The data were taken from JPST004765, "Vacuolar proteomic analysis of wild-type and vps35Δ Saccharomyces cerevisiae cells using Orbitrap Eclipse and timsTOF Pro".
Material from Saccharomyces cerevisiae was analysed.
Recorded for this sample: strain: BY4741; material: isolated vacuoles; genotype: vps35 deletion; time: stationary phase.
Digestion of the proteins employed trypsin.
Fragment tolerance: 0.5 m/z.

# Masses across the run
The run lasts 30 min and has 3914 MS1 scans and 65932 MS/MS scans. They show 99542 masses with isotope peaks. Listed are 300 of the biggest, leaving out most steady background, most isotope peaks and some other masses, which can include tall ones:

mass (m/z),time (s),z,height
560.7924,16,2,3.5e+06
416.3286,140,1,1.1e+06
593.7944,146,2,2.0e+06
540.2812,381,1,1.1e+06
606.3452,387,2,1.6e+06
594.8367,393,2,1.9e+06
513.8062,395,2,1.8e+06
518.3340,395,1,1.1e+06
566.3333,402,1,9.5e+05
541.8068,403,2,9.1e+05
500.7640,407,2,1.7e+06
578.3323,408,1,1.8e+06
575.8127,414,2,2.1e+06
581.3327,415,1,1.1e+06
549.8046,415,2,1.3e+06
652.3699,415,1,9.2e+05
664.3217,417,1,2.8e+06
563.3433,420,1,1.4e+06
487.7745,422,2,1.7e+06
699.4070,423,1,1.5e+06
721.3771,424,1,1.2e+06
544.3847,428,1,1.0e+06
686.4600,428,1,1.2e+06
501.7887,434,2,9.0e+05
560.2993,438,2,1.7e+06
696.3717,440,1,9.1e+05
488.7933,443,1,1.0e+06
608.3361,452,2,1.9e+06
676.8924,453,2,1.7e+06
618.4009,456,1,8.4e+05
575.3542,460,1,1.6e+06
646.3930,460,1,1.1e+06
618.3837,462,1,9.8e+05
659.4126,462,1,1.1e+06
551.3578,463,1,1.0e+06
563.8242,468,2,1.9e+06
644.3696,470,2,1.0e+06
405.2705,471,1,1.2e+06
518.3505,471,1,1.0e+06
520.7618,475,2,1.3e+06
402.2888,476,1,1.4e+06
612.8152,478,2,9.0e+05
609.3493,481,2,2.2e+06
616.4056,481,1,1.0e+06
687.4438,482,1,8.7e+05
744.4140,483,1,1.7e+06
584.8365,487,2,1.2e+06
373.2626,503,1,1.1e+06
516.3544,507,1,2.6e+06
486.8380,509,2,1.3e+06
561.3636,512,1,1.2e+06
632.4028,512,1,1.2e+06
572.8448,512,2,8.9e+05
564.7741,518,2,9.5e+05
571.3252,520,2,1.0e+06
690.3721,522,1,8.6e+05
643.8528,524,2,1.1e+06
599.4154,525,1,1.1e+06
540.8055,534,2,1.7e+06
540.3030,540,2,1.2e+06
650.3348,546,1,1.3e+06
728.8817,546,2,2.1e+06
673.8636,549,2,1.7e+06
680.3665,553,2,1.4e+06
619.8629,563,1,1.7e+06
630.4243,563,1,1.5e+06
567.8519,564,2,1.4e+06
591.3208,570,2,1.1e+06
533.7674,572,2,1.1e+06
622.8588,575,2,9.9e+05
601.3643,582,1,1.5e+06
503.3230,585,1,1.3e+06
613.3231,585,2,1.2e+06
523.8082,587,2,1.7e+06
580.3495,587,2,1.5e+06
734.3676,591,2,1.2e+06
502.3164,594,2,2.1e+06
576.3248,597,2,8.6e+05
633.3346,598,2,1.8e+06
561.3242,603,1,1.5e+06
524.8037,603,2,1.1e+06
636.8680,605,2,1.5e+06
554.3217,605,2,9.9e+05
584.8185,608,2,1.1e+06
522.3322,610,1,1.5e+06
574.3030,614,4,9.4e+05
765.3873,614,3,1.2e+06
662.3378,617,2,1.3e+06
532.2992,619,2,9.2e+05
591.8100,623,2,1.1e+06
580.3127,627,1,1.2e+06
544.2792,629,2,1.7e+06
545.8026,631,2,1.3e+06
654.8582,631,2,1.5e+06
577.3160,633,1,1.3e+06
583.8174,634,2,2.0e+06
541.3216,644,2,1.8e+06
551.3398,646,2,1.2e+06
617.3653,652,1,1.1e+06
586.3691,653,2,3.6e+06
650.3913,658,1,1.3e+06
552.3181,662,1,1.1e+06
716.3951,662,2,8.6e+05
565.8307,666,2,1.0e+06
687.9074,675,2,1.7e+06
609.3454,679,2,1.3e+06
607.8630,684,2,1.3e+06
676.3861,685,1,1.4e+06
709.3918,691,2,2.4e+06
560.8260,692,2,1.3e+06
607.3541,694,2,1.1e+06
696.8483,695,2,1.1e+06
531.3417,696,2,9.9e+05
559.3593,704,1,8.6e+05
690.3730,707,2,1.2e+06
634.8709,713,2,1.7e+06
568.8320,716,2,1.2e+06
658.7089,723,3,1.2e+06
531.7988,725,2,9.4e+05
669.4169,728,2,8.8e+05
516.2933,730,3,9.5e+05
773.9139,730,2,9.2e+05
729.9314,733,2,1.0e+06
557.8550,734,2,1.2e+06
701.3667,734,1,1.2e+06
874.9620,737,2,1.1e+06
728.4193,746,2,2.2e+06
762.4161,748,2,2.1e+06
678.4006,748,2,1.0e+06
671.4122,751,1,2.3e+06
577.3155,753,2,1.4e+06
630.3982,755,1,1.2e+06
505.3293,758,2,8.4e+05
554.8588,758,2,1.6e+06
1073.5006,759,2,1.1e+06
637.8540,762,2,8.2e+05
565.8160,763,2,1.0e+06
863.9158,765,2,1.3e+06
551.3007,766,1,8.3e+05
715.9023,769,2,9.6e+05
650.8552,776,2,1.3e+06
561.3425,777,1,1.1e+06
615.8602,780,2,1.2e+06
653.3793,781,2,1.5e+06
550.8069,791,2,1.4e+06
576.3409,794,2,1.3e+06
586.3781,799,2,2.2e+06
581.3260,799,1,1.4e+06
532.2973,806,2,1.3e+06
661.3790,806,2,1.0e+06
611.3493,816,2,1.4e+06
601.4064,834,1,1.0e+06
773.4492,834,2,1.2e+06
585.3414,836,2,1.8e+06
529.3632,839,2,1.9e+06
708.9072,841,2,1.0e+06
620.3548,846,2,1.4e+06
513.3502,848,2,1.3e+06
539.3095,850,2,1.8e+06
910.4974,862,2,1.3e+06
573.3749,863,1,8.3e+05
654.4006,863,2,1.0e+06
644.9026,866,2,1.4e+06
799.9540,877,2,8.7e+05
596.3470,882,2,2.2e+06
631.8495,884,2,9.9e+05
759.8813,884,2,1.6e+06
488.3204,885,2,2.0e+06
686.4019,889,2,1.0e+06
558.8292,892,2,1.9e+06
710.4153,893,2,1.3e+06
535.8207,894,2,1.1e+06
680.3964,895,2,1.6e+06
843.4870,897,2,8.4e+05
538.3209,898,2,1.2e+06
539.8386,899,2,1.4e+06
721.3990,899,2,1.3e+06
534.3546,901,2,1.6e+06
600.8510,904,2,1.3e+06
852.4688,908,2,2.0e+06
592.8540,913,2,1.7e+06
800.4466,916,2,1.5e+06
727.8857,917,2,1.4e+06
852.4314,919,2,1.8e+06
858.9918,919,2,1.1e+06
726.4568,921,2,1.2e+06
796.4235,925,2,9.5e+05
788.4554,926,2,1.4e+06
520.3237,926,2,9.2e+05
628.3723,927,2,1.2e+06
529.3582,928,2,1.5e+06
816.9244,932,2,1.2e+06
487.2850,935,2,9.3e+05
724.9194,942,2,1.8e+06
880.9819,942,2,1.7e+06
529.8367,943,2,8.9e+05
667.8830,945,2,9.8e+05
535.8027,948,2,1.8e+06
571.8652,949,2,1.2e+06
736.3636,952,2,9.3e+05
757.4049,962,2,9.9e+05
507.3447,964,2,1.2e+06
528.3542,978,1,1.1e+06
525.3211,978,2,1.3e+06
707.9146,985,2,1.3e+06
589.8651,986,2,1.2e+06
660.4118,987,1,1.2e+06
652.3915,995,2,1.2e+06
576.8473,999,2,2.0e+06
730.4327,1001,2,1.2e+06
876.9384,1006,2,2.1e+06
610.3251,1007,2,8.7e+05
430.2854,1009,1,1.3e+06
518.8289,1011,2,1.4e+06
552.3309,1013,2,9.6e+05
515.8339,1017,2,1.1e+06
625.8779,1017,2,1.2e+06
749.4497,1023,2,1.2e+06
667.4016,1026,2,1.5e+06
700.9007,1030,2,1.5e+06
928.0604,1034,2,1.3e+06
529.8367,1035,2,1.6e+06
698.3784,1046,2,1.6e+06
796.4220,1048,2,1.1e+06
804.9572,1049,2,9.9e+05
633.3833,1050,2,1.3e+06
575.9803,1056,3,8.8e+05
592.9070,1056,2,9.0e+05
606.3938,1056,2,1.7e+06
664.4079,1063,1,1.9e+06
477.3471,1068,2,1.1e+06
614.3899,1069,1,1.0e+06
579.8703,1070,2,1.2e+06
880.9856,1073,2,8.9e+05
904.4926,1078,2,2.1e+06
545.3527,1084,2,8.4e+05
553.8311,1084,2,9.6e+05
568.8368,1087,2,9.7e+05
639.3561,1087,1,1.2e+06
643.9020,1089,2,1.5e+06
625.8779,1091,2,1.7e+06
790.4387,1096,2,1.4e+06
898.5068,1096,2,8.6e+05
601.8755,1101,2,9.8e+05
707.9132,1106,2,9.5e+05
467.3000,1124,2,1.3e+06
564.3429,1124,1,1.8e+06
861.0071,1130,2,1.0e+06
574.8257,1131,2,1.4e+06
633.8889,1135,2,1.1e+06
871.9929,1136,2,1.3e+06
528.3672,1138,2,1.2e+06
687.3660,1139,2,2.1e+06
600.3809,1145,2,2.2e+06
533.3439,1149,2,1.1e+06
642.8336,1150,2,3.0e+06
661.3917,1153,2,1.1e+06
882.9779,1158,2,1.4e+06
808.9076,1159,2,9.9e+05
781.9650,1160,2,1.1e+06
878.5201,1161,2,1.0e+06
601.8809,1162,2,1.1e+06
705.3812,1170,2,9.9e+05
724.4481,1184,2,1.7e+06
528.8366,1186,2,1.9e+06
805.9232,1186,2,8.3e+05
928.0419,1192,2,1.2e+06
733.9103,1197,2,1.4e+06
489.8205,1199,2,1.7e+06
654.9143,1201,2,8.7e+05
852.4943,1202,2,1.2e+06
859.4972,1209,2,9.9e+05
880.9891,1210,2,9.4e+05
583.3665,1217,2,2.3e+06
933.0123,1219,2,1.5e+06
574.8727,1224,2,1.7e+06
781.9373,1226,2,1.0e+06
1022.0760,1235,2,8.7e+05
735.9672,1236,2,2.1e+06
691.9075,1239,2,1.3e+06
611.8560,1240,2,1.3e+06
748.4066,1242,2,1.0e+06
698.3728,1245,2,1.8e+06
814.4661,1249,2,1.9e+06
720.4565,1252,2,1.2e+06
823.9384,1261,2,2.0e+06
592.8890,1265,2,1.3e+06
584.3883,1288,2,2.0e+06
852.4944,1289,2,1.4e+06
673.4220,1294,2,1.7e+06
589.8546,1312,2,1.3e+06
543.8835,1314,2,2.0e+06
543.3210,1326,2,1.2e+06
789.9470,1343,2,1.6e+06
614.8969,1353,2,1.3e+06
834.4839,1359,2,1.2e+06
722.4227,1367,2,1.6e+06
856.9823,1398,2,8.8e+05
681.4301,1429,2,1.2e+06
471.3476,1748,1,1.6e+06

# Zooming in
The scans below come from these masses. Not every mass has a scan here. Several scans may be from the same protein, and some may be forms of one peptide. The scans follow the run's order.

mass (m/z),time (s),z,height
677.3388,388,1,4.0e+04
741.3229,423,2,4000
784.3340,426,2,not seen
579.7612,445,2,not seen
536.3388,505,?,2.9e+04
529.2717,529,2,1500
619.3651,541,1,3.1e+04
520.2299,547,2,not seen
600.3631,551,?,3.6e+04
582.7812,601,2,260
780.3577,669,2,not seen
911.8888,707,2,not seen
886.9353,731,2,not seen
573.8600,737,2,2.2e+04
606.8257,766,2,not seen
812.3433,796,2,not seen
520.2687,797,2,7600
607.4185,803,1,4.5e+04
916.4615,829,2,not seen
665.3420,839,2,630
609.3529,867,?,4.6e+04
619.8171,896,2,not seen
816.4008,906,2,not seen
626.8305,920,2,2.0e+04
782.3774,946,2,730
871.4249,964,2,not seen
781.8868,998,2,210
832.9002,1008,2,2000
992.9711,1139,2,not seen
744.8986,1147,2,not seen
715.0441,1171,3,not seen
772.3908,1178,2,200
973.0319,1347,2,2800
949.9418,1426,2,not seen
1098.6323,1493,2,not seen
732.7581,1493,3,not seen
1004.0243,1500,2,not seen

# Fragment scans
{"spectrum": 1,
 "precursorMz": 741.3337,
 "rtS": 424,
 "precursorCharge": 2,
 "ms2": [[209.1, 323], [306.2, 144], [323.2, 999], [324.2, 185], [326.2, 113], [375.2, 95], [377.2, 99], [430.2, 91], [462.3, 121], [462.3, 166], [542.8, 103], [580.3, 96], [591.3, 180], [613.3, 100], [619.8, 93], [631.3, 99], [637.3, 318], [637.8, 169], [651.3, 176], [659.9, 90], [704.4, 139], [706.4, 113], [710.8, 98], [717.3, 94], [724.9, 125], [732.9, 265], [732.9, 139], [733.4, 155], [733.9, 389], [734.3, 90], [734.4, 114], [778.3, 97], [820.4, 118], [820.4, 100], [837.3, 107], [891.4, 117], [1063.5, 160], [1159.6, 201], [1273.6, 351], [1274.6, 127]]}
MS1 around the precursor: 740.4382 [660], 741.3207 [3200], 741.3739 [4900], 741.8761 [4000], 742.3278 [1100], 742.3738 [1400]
Fragment ions: 375.2 y3 +NNK, 462.3 y4 +S, 591.3 y5 +E, 704.4 y6 +L, 1159.6 y10, 580.3 y10++, 1273.6 y11 +N, 637.3 y11++, 209.1 b2 +AH, 323.2 b3 +N, 778.3 b7, 891.4 b8 +L, 306.2 b3-NH3, 1274.6 y11 M+1
Putative peptide: AHNPENDLESNNK
Match probability: 0.99

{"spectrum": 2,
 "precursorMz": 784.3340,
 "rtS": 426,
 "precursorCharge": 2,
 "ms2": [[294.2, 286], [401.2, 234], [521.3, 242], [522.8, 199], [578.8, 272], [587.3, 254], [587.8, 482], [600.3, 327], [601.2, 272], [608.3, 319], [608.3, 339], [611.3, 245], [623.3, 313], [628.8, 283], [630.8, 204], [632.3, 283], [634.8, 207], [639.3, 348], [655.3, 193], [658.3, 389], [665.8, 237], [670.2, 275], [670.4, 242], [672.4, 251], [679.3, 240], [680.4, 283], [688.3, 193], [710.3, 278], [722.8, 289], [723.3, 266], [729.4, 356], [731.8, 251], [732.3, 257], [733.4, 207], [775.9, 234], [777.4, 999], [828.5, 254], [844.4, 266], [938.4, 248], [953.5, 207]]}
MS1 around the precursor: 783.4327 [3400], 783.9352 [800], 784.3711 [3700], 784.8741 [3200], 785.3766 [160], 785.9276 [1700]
Fragment ions: 294.2 y3 +TSS, 639.3 y6 +DET, 710.3 y7 +A, 938.4 y9 +VE, 729.4 b6
Putative peptide: QDKEEVEADETTSS
Match probability: 0.99

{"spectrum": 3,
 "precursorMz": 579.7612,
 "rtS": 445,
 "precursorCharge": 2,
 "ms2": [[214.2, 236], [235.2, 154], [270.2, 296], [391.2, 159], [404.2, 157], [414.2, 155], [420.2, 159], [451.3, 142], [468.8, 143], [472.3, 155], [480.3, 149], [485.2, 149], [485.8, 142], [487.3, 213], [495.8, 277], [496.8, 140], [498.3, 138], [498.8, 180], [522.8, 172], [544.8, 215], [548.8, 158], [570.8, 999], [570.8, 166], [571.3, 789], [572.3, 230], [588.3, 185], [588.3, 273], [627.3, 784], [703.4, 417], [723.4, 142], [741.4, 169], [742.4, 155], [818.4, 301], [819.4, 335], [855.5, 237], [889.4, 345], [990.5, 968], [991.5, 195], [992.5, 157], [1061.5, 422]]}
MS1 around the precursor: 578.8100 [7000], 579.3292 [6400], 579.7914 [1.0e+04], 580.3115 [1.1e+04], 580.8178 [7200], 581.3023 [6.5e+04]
Fragment ions: 588.3 y4, 703.4 y5 +D, 818.4 y6 +D, 889.4 y7 +A, 990.5 y8 +T, 495.8 y8++, 1061.5 y9 +A, 270.2 b3 +PAT, 819.4 b8-H2O, 570.8 precursor-H2O++, 991.5 y8 M+1
Putative peptide: PATADDEHFR
Match probability: 0.99

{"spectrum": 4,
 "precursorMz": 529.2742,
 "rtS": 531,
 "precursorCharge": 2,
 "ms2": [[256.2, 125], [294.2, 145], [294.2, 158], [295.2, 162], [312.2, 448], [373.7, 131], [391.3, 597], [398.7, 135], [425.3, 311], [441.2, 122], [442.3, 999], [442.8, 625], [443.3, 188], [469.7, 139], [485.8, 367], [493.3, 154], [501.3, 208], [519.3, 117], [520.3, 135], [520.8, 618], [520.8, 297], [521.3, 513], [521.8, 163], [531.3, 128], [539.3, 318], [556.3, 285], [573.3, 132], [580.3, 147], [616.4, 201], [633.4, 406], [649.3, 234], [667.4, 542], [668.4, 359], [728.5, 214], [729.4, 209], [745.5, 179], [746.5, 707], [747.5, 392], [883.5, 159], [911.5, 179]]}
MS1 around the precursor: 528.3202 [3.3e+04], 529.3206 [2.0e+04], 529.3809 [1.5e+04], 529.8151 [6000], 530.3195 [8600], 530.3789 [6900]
Fragment ions: 294.2 y2 +FK, 391.3 y3 +P, 519.3 y4 +Q, 633.4 y5 +N, 746.5 y6 +L, 883.5 y7 +H, 442.3 y7++, 485.8 y8++ +S, 312.2 b3 +SSH, 425.3 b4 +L, 539.3 b5 +N, 667.4 b6 +Q, 911.5 b8 +PF, 501.3 y4-H2O, 616.4 y5-NH3, 728.5 y6-H2O, 649.3 b6-H2O, 373.7 y6++ or b7-H2O++, 520.3 precursor-H2O++, 747.5 y6 M+1
Putative peptide: SSHLNQPFK
Match probability: 0.99

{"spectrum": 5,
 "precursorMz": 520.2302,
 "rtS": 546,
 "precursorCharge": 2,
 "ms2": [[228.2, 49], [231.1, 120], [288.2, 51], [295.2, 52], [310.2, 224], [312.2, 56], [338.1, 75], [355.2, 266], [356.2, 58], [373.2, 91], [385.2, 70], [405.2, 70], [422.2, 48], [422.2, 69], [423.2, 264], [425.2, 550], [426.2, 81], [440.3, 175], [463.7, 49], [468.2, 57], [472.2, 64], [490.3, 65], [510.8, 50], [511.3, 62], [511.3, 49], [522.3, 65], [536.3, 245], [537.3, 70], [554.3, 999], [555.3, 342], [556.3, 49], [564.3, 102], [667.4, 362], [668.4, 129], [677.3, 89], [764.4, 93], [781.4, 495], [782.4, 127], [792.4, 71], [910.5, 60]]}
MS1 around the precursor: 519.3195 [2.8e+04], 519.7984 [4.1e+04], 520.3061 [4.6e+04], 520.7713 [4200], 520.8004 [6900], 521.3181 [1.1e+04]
Fragment ions: 310.2 y2 +YK, 425.2 y3 +D, 554.3 y4 +E, 667.4 y5 +I, 781.4 y6 +N, 910.5 y7 +E, 373.2 b3 +EEN, 536.3 y4-H2O, 764.4 y6-NH3, 355.2 b3-H2O, 468.2 b4-H2O, 231.1 a2, 511.3 precursor-H2O++, 426.2 y3 M+1, 555.3 y4 M+1, 668.4 y5 M+1, 782.4 y6 M+1
Putative peptide: EENIEDYK
Match probability: 0.99

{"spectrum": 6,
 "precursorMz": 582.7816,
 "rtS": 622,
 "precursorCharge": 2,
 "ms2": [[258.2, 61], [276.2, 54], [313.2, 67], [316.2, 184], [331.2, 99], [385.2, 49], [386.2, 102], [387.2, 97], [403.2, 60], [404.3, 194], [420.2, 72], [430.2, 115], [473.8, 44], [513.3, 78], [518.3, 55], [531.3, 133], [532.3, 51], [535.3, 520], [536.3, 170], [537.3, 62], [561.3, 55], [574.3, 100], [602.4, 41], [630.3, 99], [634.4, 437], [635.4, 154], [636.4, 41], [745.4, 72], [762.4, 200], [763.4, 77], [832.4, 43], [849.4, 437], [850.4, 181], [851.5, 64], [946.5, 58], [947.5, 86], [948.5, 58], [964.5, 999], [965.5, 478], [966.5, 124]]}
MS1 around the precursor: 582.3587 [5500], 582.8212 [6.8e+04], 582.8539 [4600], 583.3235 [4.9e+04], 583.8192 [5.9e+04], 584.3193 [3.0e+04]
Fragment ions: 276.2 y2 +EK, 404.3 y3 +Q, 535.3 y4 +M, 634.4 y5 +V, 762.4 y6 +Q, 849.4 y7 +S, 964.5 y8 +D, 316.2 b3 +SID, 403.2 b4 +S, 531.3 b5 +Q, 630.3 b6 +V, 258.2 y2-H2O, 386.2 y3-H2O, 518.3 y4-NH3, 745.4 y6-NH3, 832.4 y7-NH3, 946.5 y8-H2O, 947.5 y8-NH3, 473.8 y8-H2O++, 385.2 b4-H2O, 513.3 b5-H2O, 602.4 a6, 532.3 b5 M+1, 536.3 y4 M+1, 635.4 y5 M+1, 763.4 y6 M+1, 850.4 y7 M+1, 948.5 y8-NH3 M+1, 965.5 y8 M+1
Putative peptide: SIDSQVMQEK
Match probability: 0.99

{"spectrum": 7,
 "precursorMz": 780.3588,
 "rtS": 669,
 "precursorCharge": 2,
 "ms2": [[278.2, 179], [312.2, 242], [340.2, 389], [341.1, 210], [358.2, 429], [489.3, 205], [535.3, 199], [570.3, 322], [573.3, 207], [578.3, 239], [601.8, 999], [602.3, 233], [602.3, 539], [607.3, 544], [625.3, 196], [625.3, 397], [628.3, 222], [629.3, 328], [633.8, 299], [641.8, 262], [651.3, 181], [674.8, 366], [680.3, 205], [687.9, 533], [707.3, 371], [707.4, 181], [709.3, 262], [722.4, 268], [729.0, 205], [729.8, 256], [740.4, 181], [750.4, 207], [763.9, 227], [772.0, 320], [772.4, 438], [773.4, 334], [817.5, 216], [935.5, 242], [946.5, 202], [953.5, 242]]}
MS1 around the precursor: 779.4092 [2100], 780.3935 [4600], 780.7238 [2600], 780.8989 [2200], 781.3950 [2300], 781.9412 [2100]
Fragment ions: 278.2 y2 +MK, 607.3 y5 +TNN, 935.5 y8 +DNV, 601.8 y11++ +PVA, 687.9 y13++ +GD, 358.2 b4, 625.3 b7 +PVA, 740.4 b8 +D, 953.5 b10 +NV, 489.3 y4-NH3, 340.2 b4-H2O, 722.4 b8-H2O
Putative peptide: ANGDPVADNVTNNMK
Match probability: 0.90

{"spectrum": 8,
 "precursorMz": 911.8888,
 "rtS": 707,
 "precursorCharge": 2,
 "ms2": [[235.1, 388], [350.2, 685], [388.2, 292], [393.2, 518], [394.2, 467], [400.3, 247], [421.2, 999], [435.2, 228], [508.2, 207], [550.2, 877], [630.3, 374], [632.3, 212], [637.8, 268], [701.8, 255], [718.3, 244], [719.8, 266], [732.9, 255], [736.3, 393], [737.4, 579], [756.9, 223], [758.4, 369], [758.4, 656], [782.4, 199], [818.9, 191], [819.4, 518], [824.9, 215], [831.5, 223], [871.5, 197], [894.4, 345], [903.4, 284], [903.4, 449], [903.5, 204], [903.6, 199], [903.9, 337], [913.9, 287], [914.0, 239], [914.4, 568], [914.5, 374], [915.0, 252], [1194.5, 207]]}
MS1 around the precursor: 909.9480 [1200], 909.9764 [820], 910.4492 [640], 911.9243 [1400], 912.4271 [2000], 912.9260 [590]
Fragment ions: 630.3 y4, 758.4 y5 +Q, 871.5 y6 +I, 701.8 y11++, 737.4 y12++ +A, 818.9 y13++ +Y, 350.2 b3 +GEY, 421.2 b4 +A, 550.2 b5 +E, 736.3 b7 +GE, 718.3 b7-H2O, 393.2 a4
Putative peptide: GEYAEGESEIQHC(cam)WK
Match probability: 0.99

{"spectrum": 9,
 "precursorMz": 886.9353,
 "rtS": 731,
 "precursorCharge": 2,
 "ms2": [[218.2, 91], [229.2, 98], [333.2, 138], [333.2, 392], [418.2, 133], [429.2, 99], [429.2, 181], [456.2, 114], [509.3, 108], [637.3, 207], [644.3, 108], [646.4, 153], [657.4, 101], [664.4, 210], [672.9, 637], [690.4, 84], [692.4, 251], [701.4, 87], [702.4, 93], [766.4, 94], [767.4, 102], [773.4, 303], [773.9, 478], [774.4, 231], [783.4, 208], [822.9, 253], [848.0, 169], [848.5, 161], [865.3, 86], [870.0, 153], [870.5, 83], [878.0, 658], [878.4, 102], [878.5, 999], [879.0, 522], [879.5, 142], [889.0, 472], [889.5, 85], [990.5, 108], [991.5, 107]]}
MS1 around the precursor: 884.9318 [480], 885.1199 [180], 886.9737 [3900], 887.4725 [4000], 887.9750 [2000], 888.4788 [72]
Fragment ions: 218.2 y2 +AK, 333.2 y3 +D, 646.4 y6 +SLI, 889.5 y8 +NE, 990.5 y9 +T, 672.9 y12++ +PQE, 701.4 y13++ +G, 773.4 y15++ +GS, 822.9 y16++ +V, 429.2 b5, 783.4 b8 +PQE, 509.3 b6-NH3, 637.3 b7-NH3, 766.4 b8-NH3, 878.0 precursor-H2O++
Putative peptide: QVGSGPQETNESLIDAK
Match probability: 0.99

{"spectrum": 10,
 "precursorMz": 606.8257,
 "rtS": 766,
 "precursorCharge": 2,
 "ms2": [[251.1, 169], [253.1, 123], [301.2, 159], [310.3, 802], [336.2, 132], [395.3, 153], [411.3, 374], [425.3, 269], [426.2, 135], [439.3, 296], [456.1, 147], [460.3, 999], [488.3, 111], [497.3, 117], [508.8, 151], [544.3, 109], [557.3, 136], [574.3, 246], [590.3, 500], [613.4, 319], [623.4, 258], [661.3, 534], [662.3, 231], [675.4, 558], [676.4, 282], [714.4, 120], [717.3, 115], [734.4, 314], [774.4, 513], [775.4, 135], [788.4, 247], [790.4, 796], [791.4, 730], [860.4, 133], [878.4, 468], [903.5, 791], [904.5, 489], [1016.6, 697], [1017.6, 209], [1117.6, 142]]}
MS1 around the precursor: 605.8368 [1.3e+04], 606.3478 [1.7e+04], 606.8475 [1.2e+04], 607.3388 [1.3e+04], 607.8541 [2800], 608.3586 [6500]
Fragment ions: 460.3 y4, 574.3 y5 +N, 675.4 y6 +T, 790.4 y7 +D, 903.5 y8 +I, 1016.6 y9 +I, 508.8 y9++, 310.3 b3 +PVI, 557.3 y5-NH3, 395.3 a4, 676.4 y6 M+1, 904.5 y8 M+1, 1017.6 y9 M+1
Putative peptide: PVIIDTNPESK
Match probability: 0.99

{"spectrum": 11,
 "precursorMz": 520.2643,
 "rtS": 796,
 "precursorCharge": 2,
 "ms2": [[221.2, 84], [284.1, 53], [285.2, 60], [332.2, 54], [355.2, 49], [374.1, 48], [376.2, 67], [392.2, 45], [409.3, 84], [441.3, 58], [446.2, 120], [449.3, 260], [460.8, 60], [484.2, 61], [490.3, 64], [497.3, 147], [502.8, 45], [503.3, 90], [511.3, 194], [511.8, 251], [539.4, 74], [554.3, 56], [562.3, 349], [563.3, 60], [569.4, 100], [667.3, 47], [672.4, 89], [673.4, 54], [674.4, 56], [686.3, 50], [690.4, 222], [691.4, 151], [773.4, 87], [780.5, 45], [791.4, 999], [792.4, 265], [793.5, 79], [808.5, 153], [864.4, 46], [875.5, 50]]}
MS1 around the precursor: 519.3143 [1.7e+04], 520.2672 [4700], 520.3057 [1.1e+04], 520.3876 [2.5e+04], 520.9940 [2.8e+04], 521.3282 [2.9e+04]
Fragment ions: 392.2 y3 +NMK, 449.3 y4 +G, 562.3 y5 +L, 690.4 y6 +Q, 791.4 y7 +T, 672.4 y6-H2O, 773.4 y7-H2O, 332.2 b3-H2O, 875.5 b8-H2O, 221.2 a2, 511.3 precursor-H2O++, 792.4 y7 M+1
Putative peptide: TFTQLGNMK
Match probability: 0.99

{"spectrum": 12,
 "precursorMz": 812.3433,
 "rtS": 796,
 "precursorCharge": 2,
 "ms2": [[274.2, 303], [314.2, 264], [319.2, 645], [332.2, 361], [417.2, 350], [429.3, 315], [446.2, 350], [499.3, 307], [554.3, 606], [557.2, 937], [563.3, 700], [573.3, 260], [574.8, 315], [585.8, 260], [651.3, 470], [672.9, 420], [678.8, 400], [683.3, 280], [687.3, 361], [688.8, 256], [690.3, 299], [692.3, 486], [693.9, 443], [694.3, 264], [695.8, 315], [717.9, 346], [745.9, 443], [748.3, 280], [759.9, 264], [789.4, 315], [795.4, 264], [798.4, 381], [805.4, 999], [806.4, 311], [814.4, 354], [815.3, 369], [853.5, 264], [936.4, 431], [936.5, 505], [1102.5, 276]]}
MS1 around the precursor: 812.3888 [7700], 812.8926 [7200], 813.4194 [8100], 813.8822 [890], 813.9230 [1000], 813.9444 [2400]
Fragment ions: 319.2 y3 +SGR, 563.3 y5 +DE, 692.3 y6 +E, 805.4 y7 +L, 936.5 y8 +M, 748.3 y14++, 446.2 b5, 557.2 b6-H2O, 806.4 y7 M+1
Putative peptide: EGGSDEIMLEDESGR
Match probability: 0.99

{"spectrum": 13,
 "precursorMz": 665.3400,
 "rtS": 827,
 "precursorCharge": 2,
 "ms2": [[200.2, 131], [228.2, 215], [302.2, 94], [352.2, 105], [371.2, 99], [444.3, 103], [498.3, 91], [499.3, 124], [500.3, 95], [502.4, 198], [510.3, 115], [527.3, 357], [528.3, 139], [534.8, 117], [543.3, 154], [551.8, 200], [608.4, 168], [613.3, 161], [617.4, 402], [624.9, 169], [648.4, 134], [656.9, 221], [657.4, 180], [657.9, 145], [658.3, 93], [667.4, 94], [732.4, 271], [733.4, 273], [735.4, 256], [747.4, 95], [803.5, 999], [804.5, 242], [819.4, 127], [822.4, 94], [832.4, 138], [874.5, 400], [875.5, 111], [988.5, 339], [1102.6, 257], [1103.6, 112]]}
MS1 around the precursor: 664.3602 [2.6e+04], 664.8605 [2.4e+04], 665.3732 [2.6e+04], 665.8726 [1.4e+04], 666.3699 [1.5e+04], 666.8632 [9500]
Fragment ions: 502.4 y4, 617.4 y5 +D, 732.4 y6 +D, 803.5 y7 +A, 874.5 y8 +A, 988.5 y9 +N, 1102.6 y10 +N, 551.8 y10++, 608.4 y11++ +I, 228.2 b2 +NI, 527.3 b5 +NNA, 510.3 b5-NH3, 200.2 a2, 499.3 a5, 528.3 b5 M+1, 804.5 y7 M+1, 875.5 y8 M+1, 1103.6 y10 M+1
Putative peptide: NINNAADDTILR
Match probability: 0.99

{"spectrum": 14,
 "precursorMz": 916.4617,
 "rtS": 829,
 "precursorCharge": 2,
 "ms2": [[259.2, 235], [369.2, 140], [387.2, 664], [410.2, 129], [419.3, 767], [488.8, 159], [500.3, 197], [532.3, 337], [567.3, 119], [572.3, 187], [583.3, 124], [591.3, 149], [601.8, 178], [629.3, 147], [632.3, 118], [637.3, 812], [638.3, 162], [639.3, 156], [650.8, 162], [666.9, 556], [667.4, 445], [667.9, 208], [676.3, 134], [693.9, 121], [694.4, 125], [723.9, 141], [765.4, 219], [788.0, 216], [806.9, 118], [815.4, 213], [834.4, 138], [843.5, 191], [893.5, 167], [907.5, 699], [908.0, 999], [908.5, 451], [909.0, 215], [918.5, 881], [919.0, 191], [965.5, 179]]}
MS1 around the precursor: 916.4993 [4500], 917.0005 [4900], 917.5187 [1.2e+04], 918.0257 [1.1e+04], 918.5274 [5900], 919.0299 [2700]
Fragment ions: 419.3 y4, 532.3 y5 +I, 666.9 y13++, 259.2 b2 +EE, 387.2 b3 +Q, 500.3 b4 +I, 637.3 b5 +H, 694.4 b6 +G, 765.4 b7 +A, 965.5 b9 +SL, 650.8 b12++ +TYA, 369.2 b3-H2O, 676.3 b6-H2O, 834.4 b8-H2O, 907.5 precursor-H2O++, 638.3 b5 M+1
Putative peptide: EEQIHGASLTYAINTGK
Match probability: 0.99

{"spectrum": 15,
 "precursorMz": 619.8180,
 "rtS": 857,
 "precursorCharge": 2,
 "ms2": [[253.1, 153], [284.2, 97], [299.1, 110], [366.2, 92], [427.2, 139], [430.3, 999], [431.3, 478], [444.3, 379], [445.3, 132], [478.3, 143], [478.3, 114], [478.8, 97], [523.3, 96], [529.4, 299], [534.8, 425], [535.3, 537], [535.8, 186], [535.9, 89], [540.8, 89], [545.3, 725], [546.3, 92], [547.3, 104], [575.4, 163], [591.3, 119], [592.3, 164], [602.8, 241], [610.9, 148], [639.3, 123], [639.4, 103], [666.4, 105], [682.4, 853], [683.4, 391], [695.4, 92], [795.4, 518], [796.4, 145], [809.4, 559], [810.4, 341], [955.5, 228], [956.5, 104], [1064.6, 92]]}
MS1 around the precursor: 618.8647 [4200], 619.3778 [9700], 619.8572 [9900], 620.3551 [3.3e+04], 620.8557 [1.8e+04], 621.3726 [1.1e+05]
Fragment ions: 430.3 y4, 545.3 y5 +D, 682.4 y6 +H, 795.4 y7 +L, 955.5 y8 +C(cam), 478.3 y8++, 534.8 y9++ +L, 591.3 y10++ +L, 284.2 b3 +GLL, 444.3 b4 +C(cam), 809.4 b7 +LHD, 1064.6 b10 +PAS, 427.2 b4-NH3, 529.4 a5, 666.4 a6, 610.9 precursor-H2O++, 445.3 b4 M+1, 546.3 y5 M+1, 683.4 y6 M+1, 796.4 y7 M+1, 810.4 b7 M+1, 956.5 y8 M+1
Putative peptide: GLLC(cam)LHDPASR
Match probability: 0.99

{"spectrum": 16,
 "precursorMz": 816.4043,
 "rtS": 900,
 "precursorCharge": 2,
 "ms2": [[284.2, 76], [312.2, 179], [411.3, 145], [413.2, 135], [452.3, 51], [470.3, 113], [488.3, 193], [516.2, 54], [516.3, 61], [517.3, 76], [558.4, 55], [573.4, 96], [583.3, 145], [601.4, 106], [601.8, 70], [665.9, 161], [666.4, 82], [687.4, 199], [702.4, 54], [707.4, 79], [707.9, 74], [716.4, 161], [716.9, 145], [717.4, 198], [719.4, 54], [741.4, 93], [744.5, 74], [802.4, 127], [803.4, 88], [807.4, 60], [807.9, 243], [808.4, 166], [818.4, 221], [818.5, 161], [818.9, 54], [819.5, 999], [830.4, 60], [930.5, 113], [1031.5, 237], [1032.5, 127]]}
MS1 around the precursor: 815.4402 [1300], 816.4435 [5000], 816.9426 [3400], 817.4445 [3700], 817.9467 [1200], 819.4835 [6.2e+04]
Fragment ions: 312.2 y2 +HR, 411.3 y3 +V, 558.4 y4 +F, 687.4 y5 +E, 802.4 y6 +D, 930.5 y7 +Q, 1031.5 y8 +T, 516.3 y8++, 665.9 y11++ +EGL, 716.4 y12++ +T, 488.3 b5, 601.4 b6 +L, 702.4 b7 +T, 830.4 b8 +Q, 707.4 y12-H2O++, 284.2 b3-H2O, 413.2 b4-H2O, 470.3 b5-H2O, 583.3 b6-H2O, 573.4 a6, 807.4 precursor-H2O++, 1032.5 y8 M+1
Putative peptide: SLTEGLTQDEFVHR
Match probability: 0.99

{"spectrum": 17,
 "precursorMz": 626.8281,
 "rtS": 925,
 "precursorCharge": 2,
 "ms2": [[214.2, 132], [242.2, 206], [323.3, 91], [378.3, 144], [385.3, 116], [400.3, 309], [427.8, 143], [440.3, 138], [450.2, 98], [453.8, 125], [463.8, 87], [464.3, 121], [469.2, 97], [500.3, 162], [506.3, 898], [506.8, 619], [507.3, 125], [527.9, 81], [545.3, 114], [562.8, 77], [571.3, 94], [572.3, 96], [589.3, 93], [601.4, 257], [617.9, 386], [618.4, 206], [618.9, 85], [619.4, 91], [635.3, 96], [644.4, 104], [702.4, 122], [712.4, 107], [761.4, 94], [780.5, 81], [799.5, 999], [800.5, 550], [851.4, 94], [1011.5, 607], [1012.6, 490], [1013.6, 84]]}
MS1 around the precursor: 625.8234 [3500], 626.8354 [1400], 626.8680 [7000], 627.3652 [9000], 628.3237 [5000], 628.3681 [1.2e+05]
Fragment ions: 385.3 y3 +LPR, 500.3 y4 +D, 601.4 y5 +T, 702.4 y6 +T, 799.5 y7 +P, 400.3 y7++, 1011.5 y9 +PD, 506.3 y9++, 562.8 y10++ +L, 242.2 b2 +QL, 635.3 b6-NH3, 851.4 b8-NH3, 214.2 a2, 617.9 precursor-H2O++, 800.5 y7 M+1, 1012.6 y9 M+1
Putative peptide: QLPDPTTDLPR
Match probability: 0.99

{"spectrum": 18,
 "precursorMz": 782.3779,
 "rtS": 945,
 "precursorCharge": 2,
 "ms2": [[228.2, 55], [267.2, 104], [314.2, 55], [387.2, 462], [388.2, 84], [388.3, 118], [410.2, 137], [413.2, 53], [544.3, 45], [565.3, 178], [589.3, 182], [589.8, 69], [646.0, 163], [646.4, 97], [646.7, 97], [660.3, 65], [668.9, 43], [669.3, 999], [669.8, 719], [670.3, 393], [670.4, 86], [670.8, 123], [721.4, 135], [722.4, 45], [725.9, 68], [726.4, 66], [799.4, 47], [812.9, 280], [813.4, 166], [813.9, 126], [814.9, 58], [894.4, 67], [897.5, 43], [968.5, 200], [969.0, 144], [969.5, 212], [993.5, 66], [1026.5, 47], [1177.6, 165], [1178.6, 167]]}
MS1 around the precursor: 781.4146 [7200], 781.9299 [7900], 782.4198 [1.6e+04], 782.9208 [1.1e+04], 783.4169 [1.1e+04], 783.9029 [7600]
Fragment ions: 565.3 y5, 894.4 y8 +ESI, 993.5 y9 +V, 1177.6 y11 +PS, 589.3 y11++, 669.3 y12++ +C(cam), 725.9 y13++ +I, 387.2 b3 +IIC(cam), 670.4 b6 +PSV, 799.4 b7 +E, 388.2 b3 M+1
Putative peptide: IIC(cam)PSVESISN(deam)GMR
Match probability: 0.90

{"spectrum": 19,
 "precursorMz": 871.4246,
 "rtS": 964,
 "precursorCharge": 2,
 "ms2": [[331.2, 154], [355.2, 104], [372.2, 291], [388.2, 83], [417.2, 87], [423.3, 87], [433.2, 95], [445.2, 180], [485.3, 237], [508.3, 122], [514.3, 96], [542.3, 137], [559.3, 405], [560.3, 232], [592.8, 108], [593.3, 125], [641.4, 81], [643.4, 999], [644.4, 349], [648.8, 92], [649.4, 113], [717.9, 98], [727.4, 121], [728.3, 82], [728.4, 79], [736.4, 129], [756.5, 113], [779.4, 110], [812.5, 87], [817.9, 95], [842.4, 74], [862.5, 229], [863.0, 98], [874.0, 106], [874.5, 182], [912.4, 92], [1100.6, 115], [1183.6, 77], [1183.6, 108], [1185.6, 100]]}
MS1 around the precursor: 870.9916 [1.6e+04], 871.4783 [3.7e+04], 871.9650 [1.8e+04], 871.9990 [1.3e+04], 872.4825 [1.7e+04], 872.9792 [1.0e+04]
Fragment ions: 433.2 y3 +EER, 643.4 y5 +PL, 756.5 y6 +I, 1183.6 y10, 649.4 y11++ +N, 779.4 y13++ +EM, 445.2 b4, 559.3 b5 +N, 542.3 b5-NH3, 417.2 a4, 862.5 precursor-H2O++, 644.4 y5 M+1
Putative peptide: LAEMNPSENIPLEER
Match probability: 0.90

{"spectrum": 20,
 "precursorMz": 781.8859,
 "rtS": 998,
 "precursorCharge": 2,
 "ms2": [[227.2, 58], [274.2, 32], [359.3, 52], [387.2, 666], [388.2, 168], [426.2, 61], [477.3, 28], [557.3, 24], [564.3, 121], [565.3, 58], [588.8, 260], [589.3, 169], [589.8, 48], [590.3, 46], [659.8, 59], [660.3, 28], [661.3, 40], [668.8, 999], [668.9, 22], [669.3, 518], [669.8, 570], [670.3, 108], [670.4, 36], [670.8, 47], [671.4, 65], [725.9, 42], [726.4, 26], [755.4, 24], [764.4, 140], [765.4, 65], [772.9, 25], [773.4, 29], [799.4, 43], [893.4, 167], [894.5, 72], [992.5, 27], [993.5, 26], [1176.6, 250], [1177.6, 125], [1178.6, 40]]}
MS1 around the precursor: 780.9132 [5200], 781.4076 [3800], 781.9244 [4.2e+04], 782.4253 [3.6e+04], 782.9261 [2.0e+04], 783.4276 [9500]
Compared with scan 18, the neutral mass is about 0.98 Da lighter. Recurring here: scan 18's b3, b6, b7, y11++ and y12++.
Fragment ions: 477.3 y4, 564.3 y5 +S, 764.4 y7 +SI, 893.4 y8 +E, 992.5 y9 +V, 1176.6 y11 +PS, 588.8 y11++, 668.8 y12++ +C(cam), 227.2 b2 +II, 387.2 b3 +C(cam), 670.3 b6 +PSV, 799.4 b7 +E, 660.3 y6-NH3, 659.8 y12-H2O++, 359.3 a3, 772.9 precursor-H2O++, 388.2 b3 M+1, 565.3 y5 M+1, 765.4 y7 M+1, 894.5 y8 M+1, 1177.6 y11 M+1
Putative peptide: IIC(cam)PSVESISNGMR
Match probability: 0.99

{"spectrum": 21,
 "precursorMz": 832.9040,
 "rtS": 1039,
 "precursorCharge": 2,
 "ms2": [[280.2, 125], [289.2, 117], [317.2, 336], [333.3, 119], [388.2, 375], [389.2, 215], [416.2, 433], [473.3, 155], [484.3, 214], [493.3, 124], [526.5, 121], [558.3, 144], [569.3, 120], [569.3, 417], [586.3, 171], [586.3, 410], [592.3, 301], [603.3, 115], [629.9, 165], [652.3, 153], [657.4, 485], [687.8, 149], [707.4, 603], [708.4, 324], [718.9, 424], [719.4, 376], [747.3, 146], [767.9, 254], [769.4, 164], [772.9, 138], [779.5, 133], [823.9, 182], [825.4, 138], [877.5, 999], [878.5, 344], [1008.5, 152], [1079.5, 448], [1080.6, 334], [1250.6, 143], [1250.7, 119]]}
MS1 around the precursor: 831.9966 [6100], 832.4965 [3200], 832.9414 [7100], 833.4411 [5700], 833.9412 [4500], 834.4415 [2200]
Fragment ions: 333.3 y3 +VSK, 592.3 y6 +GSD, 707.4 y7 +N(deam), 877.5 y9 +GI, 1008.5 y10 +M, 1079.5 y11 +A, 317.2 b3 +MAN, 416.2 b4 +V, 473.3 b5 +G, 586.3 b6 +I, 657.4 b7 +A, 569.3 b6-NH3, 289.2 a3, 388.2 a4, 558.3 a6, 823.9 precursor-H2O++, 708.4 y7 M+1, 878.5 y9 M+1, 1080.6 y11 M+1
Putative peptide: MANVGIAMGIN(deam)GSDVSK
Match probability: 0.98

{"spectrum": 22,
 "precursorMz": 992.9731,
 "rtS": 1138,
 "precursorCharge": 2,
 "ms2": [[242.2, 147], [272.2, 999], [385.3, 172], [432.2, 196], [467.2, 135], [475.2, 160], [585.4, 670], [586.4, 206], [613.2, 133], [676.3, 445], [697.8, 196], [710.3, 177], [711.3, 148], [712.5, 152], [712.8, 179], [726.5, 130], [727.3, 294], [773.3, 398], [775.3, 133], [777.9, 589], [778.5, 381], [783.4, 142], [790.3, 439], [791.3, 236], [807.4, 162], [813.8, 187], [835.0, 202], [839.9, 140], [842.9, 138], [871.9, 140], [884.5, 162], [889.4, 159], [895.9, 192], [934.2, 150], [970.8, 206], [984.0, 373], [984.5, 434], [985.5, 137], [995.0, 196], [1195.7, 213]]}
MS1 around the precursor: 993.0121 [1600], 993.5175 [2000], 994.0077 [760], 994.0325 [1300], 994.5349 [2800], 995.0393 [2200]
Fragment ions: 272.2 y2 +PR, 385.3 y3 +I, 585.4 y5 +SL, 1195.7 y11, 835.0 y15++, 432.2 b4, 676.3 b6 +PF, 790.3 b7 +N, 773.3 b7-NH3, 984.0 precursor-H2O++, 586.4 y5 M+1, 791.3 b7 M+1
Putative peptide: NSDDPFNPNEGNVSLIPR
Match probability: 0.90

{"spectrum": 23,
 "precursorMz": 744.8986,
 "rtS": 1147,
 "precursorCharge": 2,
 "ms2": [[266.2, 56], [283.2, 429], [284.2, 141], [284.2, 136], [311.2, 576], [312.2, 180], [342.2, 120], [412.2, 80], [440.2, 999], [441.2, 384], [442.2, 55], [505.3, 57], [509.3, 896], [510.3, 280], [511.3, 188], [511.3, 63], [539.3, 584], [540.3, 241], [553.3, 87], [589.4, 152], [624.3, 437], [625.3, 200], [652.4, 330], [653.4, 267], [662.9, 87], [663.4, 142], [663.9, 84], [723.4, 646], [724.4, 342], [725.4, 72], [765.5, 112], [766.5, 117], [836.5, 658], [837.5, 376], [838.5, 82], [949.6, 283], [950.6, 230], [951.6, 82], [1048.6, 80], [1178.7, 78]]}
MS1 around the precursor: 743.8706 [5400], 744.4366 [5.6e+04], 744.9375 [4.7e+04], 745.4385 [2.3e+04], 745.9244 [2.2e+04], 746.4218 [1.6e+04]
Fragment ions: 589.4 y10++, 440.2 b4, 624.3 b6 +AI, 412.2 a4, 441.2 b4 M+1, 625.3 b6 M+1
Putative peptide: DVPQAIQKMAPYK
Match probability: 0.45

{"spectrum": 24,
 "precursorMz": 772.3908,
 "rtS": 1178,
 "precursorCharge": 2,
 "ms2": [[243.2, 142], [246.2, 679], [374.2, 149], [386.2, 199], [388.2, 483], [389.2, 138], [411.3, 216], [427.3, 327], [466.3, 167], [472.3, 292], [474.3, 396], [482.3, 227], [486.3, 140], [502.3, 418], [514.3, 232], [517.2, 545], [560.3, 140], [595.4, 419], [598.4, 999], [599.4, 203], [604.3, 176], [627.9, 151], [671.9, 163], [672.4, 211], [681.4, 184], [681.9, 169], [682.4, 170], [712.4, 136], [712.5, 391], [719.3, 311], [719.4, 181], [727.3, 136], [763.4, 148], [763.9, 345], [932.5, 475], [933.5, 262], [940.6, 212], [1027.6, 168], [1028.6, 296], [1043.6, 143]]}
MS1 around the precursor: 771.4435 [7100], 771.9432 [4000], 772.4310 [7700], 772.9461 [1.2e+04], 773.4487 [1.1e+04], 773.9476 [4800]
Fragment ions: 598.4 y6, 712.5 y7 +N, 940.6 y9 +DL, 1027.6 y10 +S, 514.3 y10++, 517.2 b4, 604.3 b5 +S, 719.3 b6 +D, 1043.6 b9 +LNP, 243.2 y2-NH3, 246.2 a2, 388.2 b3 or y4, 763.4 precursor-H2O++, 599.4 y6 M+1
Putative peptide: C(cam)INESDLNPLAGLK
Match probability: 0.99

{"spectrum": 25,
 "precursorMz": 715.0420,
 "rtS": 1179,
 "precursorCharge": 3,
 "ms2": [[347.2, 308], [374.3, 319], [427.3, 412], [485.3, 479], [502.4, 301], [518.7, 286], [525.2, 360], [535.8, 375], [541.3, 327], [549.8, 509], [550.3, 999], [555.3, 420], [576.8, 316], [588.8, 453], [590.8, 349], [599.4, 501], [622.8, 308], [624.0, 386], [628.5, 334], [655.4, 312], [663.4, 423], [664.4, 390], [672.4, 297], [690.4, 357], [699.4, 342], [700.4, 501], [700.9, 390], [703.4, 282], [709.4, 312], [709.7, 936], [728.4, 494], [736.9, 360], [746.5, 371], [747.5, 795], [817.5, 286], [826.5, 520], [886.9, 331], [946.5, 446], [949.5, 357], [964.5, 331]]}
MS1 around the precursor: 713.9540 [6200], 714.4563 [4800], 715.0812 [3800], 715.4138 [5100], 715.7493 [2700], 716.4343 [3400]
Fragment ions: 550.3 y4, 746.5 y6 +PV, 817.5 y7 +A, 946.5 y8 +E, 672.4 y11++ +K(cam)LV, 736.9 y12++ +E, 964.5 y16++, 549.8 b9++, 599.4 b10++ +V, 699.4 b12++ +EA, 518.7 y13-H2O+++, 709.4 precursor-H2O+++
Putative peptide: QSNNQVEK(cam)LVEAPVEFVR
Match probability: 0.70

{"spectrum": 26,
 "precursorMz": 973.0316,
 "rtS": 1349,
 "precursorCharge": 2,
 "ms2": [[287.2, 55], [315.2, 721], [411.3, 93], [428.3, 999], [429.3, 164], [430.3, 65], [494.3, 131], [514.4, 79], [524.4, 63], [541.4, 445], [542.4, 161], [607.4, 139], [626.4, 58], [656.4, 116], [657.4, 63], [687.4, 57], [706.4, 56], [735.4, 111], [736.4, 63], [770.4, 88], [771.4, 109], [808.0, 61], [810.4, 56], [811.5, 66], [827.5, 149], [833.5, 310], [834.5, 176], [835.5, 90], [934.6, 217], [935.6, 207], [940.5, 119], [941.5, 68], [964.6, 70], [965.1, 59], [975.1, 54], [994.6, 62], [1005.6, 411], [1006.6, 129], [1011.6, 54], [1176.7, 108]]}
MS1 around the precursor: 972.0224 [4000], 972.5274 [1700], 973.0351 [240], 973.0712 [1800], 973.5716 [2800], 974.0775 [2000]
Fragment ions: 494.3 y4, 607.4 y5 +L, 736.4 y6 +E, 833.5 y7 +P, 934.6 y8 +T, 1005.6 y9 +A, 315.2 b3 +NSL, 428.3 b4 +I, 541.4 b5 +I, 656.4 b6 +D, 770.4 b7 +N, 827.5 b8 +G, 940.5 b9 +I, 1011.6 b10 +A, 411.3 b4-NH3, 524.4 b5-NH3, 810.4 b8-NH3, 994.6 b10-NH3, 287.2 a3, 429.3 b4 M+1, 542.4 b5 M+1, 657.4 b6 M+1, 834.5 y7 M+1, 941.5 b9 M+1, 1006.6 y9 M+1
Putative peptide: NSLIIDNGIATPELYALK
Match probability: 0.99

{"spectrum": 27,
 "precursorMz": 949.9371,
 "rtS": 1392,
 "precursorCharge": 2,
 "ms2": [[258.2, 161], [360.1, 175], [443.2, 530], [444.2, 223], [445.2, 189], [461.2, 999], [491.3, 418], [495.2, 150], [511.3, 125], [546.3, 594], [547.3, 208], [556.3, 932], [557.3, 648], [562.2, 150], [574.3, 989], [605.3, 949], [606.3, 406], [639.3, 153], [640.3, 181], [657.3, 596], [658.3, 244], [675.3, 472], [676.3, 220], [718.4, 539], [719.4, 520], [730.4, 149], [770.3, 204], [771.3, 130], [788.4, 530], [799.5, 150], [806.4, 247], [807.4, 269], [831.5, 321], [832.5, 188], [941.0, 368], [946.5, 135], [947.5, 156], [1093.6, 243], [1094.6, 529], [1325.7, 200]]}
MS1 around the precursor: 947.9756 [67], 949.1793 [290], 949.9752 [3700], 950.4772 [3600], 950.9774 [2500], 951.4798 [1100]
Fragment ions: 491.3 y4, 605.3 y5 +N, 718.4 y6 +L, 831.5 y7 +I, 946.5 y8 +D, 1093.6 y9 +F, 1325.7 y11 +TM, 770.3 y13++ +TI, 360.1 b3 +EDD, 461.2 b4 +T, 574.3 b5 +I, 675.3 b6 +T, 806.4 b7 +M, 258.2 y2-H2O, 443.2 b4-H2O, 556.3 b5-H2O, 657.3 b6-H2O, 788.4 b7-H2O, 546.3 a5, 941.0 precursor-H2O++, 606.3 y5 M+1, 658.3 b6-H2O M+1, 676.3 b6 M+1, 832.5 y7 M+1
Putative peptide: EDDTITMFDILNSQEK
Match probability: 0.99

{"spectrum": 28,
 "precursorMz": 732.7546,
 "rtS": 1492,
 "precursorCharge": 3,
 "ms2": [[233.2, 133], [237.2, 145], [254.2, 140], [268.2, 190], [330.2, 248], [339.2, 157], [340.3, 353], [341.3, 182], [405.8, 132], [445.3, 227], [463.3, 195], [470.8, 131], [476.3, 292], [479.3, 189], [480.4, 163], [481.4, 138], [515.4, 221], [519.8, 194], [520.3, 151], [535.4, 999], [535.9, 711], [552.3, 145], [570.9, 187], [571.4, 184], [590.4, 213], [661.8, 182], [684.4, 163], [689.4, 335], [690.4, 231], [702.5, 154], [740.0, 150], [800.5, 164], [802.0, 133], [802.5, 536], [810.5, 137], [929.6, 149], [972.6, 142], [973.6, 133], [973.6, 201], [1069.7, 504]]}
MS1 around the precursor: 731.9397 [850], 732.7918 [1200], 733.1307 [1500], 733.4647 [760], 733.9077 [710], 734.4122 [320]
Fragment ions: 476.3 y4, 590.4 y5 +N, 689.4 y6 +V, 802.5 y7 +I, 972.6 y9 +GL, 1069.7 y10 +P, 535.4 y10++, 570.9 y11++ +A, 340.3 b3 +IIL, 702.5 b7, 684.4 b7-H2O, 519.8 b11-H2O++
Putative peptide: IILFASGPGTVAPGLIVNSELK
Match probability: 0.90

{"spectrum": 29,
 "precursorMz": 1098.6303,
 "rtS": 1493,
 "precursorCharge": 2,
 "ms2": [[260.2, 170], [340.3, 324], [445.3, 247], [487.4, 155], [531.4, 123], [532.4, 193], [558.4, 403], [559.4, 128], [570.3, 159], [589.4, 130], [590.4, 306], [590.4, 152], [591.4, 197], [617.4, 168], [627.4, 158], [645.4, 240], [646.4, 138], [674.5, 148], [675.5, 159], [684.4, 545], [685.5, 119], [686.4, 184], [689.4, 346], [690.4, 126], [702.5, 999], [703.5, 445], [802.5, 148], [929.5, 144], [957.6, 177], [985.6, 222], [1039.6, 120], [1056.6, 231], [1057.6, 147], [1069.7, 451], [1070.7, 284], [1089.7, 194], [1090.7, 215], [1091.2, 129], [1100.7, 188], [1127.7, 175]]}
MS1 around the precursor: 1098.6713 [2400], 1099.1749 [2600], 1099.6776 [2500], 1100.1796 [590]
Same neutral mass as scan 28, in a different charge state and at about the same time. Shared peaks include that scan's b3, b7, y5, y6, y7 and y10.
Fragment ions: 260.2 y2 +LK, 590.4 y5 +NSE, 689.4 y6 +V, 802.5 y7 +I, 1069.7 y10 +PGL, 985.6 y20++, 340.3 b3 +IIL, 487.4 b4 +F, 558.4 b5 +A, 645.4 b6 +S, 702.5 b7 +G, 957.6 b10 +PGT, 1056.6 b11 +V, 1127.7 b12 +A, 627.4 b6-H2O, 684.4 b7-H2O, 617.4 a6, 674.5 a7, 929.5 a10, 1089.7 precursor-H2O++, 559.4 b5 M+1, 685.5 b7-H2O M+1, 690.4 y6 M+1, 703.5 b7 M+1, 1057.6 b11 M+1, 1070.7 y10 M+1
Putative peptide: IILFASGPGTVAPGLIVNSELK
Match probability: 0.99

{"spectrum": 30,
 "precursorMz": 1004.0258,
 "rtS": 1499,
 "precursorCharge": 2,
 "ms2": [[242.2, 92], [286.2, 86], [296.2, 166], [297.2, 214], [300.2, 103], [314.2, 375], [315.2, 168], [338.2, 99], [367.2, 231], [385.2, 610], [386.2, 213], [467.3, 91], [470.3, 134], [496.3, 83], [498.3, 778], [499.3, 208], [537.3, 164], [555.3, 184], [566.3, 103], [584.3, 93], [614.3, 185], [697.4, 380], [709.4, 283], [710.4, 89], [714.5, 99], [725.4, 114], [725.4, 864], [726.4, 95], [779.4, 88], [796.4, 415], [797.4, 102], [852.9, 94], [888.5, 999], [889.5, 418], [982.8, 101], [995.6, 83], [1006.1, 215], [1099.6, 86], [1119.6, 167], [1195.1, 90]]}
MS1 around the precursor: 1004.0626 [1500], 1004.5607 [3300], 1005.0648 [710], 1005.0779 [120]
Fragment ions: 338.2 y2 +YR, 467.3 y3 +E, 709.4 y5 +LE, 796.4 y6 +S, 1119.6 y9 +PLI, 314.2 b3 +PSE, 385.2 b4 +A, 498.3 b5 +I, 555.3 b6 +G, 725.4 b8 +GL, 888.5 b9 +Y, 779.4 y6-NH3, 296.2 b3-H2O, 297.2 b3-NH3, 367.2 b4-H2O, 537.3 b6-H2O, 286.2 a3, 470.3 a5, 584.3 a7, 697.4 a8, 386.2 b4 M+1, 499.3 b5 M+1, 710.4 y5 M+1, 726.4 b8 M+1, 797.4 y6 M+1, 889.5 b9 M+1
Putative peptide: PSEAIGGLYPLISLEEYR
Match probability: 0.99

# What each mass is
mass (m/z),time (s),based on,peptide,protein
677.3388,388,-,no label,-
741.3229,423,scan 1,AHNPENDLESNNK,ENA1 (or a close relative)
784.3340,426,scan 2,QDKEEVEADETTSS,YDR461C-A
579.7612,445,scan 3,PATADDEHFR,SEC26
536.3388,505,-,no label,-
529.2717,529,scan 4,SSHLNQPFK,CDC14
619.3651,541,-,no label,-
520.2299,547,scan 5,EENIEDYK,NOC2
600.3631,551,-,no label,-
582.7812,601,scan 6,SIDSQVMQEK,ENV7
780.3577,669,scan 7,ANGDPVADNVTNNMK,AZF1
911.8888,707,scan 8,GEYAEGESEIQHC(cam)WK,SEC26
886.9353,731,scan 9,QVGSGPQETNESLIDAK,MVD1
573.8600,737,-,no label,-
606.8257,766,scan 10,PVIIDTNPESK,MAK5
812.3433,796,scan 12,EGGSDEIMLEDESGR,POL31
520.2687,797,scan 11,TFTQLGNMK,AZF1
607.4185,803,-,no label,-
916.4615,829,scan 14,EEQIHGASLTYAINTGK,ENV7
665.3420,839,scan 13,NINNAADDTILR,CDC14
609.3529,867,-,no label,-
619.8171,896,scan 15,GLLC(cam)LHDPASR,ENV7
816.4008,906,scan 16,SLTEGLTQDEFVHR,ENA1
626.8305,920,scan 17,QLPDPTTDLPR,RRS1
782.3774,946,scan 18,IIC(cam)PSVESISN(deam)GMR,ENV7
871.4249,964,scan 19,LAEMNPSENIPLEER,AZF1
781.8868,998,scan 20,IIC(cam)PSVESISNGMR,ENV7
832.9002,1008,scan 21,MANVGIAMGIN(deam)GSDVSK,ENA1 (or a close relative)
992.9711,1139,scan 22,NSDDPFNPNEGNVSLIPR,ENA1 (or a close relative)
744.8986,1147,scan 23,DVPQAIQKMAPYK (only a guess),"NOC2, if the peptide is right"
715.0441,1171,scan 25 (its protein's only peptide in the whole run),QSNNQVEK(cam)LVEAPVEFVR (uncertain),"SSS1, if the peptide is right (rests on one peptide)"
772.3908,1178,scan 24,C(cam)INESDLNPLAGLK,NUP82
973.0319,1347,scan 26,NSLIIDNGIATPELYALK,ENV7
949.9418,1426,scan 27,EDDTITMFDILNSQEK,NUP82
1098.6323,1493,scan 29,IILFASGPGTVAPGLIVNSELK,SEC23
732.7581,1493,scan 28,IILFASGPGTVAPGLIVNSELK,SEC23
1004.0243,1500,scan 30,PSEAIGGLYPLISLEEYR,CDC14

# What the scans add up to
- Scans 1, 16, 21 and 22: 4 peptides of Sodium/potassium exporting P-type ATPase 1 (ENA1, P13587). These scans cover residues 32-45, 396-413, 767-783 and 1056-1068 of its 1091 residues. 3 of the peptides could also come from a close relative.
- Scans 3 and 8: 2 peptides of Coatomer subunit beta (SEC26, P41810). These scans cover residues 464-478 and 848-857 of its 973 residues.
- Scans 4, 13 and 30: 3 peptides of Tyrosine-protein phosphatase CDC14 (CDC14, Q00684). These scans cover residues 204-212, 349-366 and 509-520 of its 551 residues.
- Scans 6, 14, 15, 18, 20 and 26: 5 peptides of Serine/threonine-protein kinase ENV7 (ENV7, Q12003). These scans cover residues 52-69, 71-84, 100-109, 156-166 and 305-321 of its 364 residues.
- Scans 7, 11 and 19: 3 peptides of Transcription factor AZF1 (AZF1, P41696). These scans cover residues 332-346, 687-695 and 713-727 of its 914 residues.
- Scans 24 and 27: 2 peptides of Nucleoporin NUP82 (NUP82, P40368). These scans cover residues 147-162 and 396-409 of its 713 residues.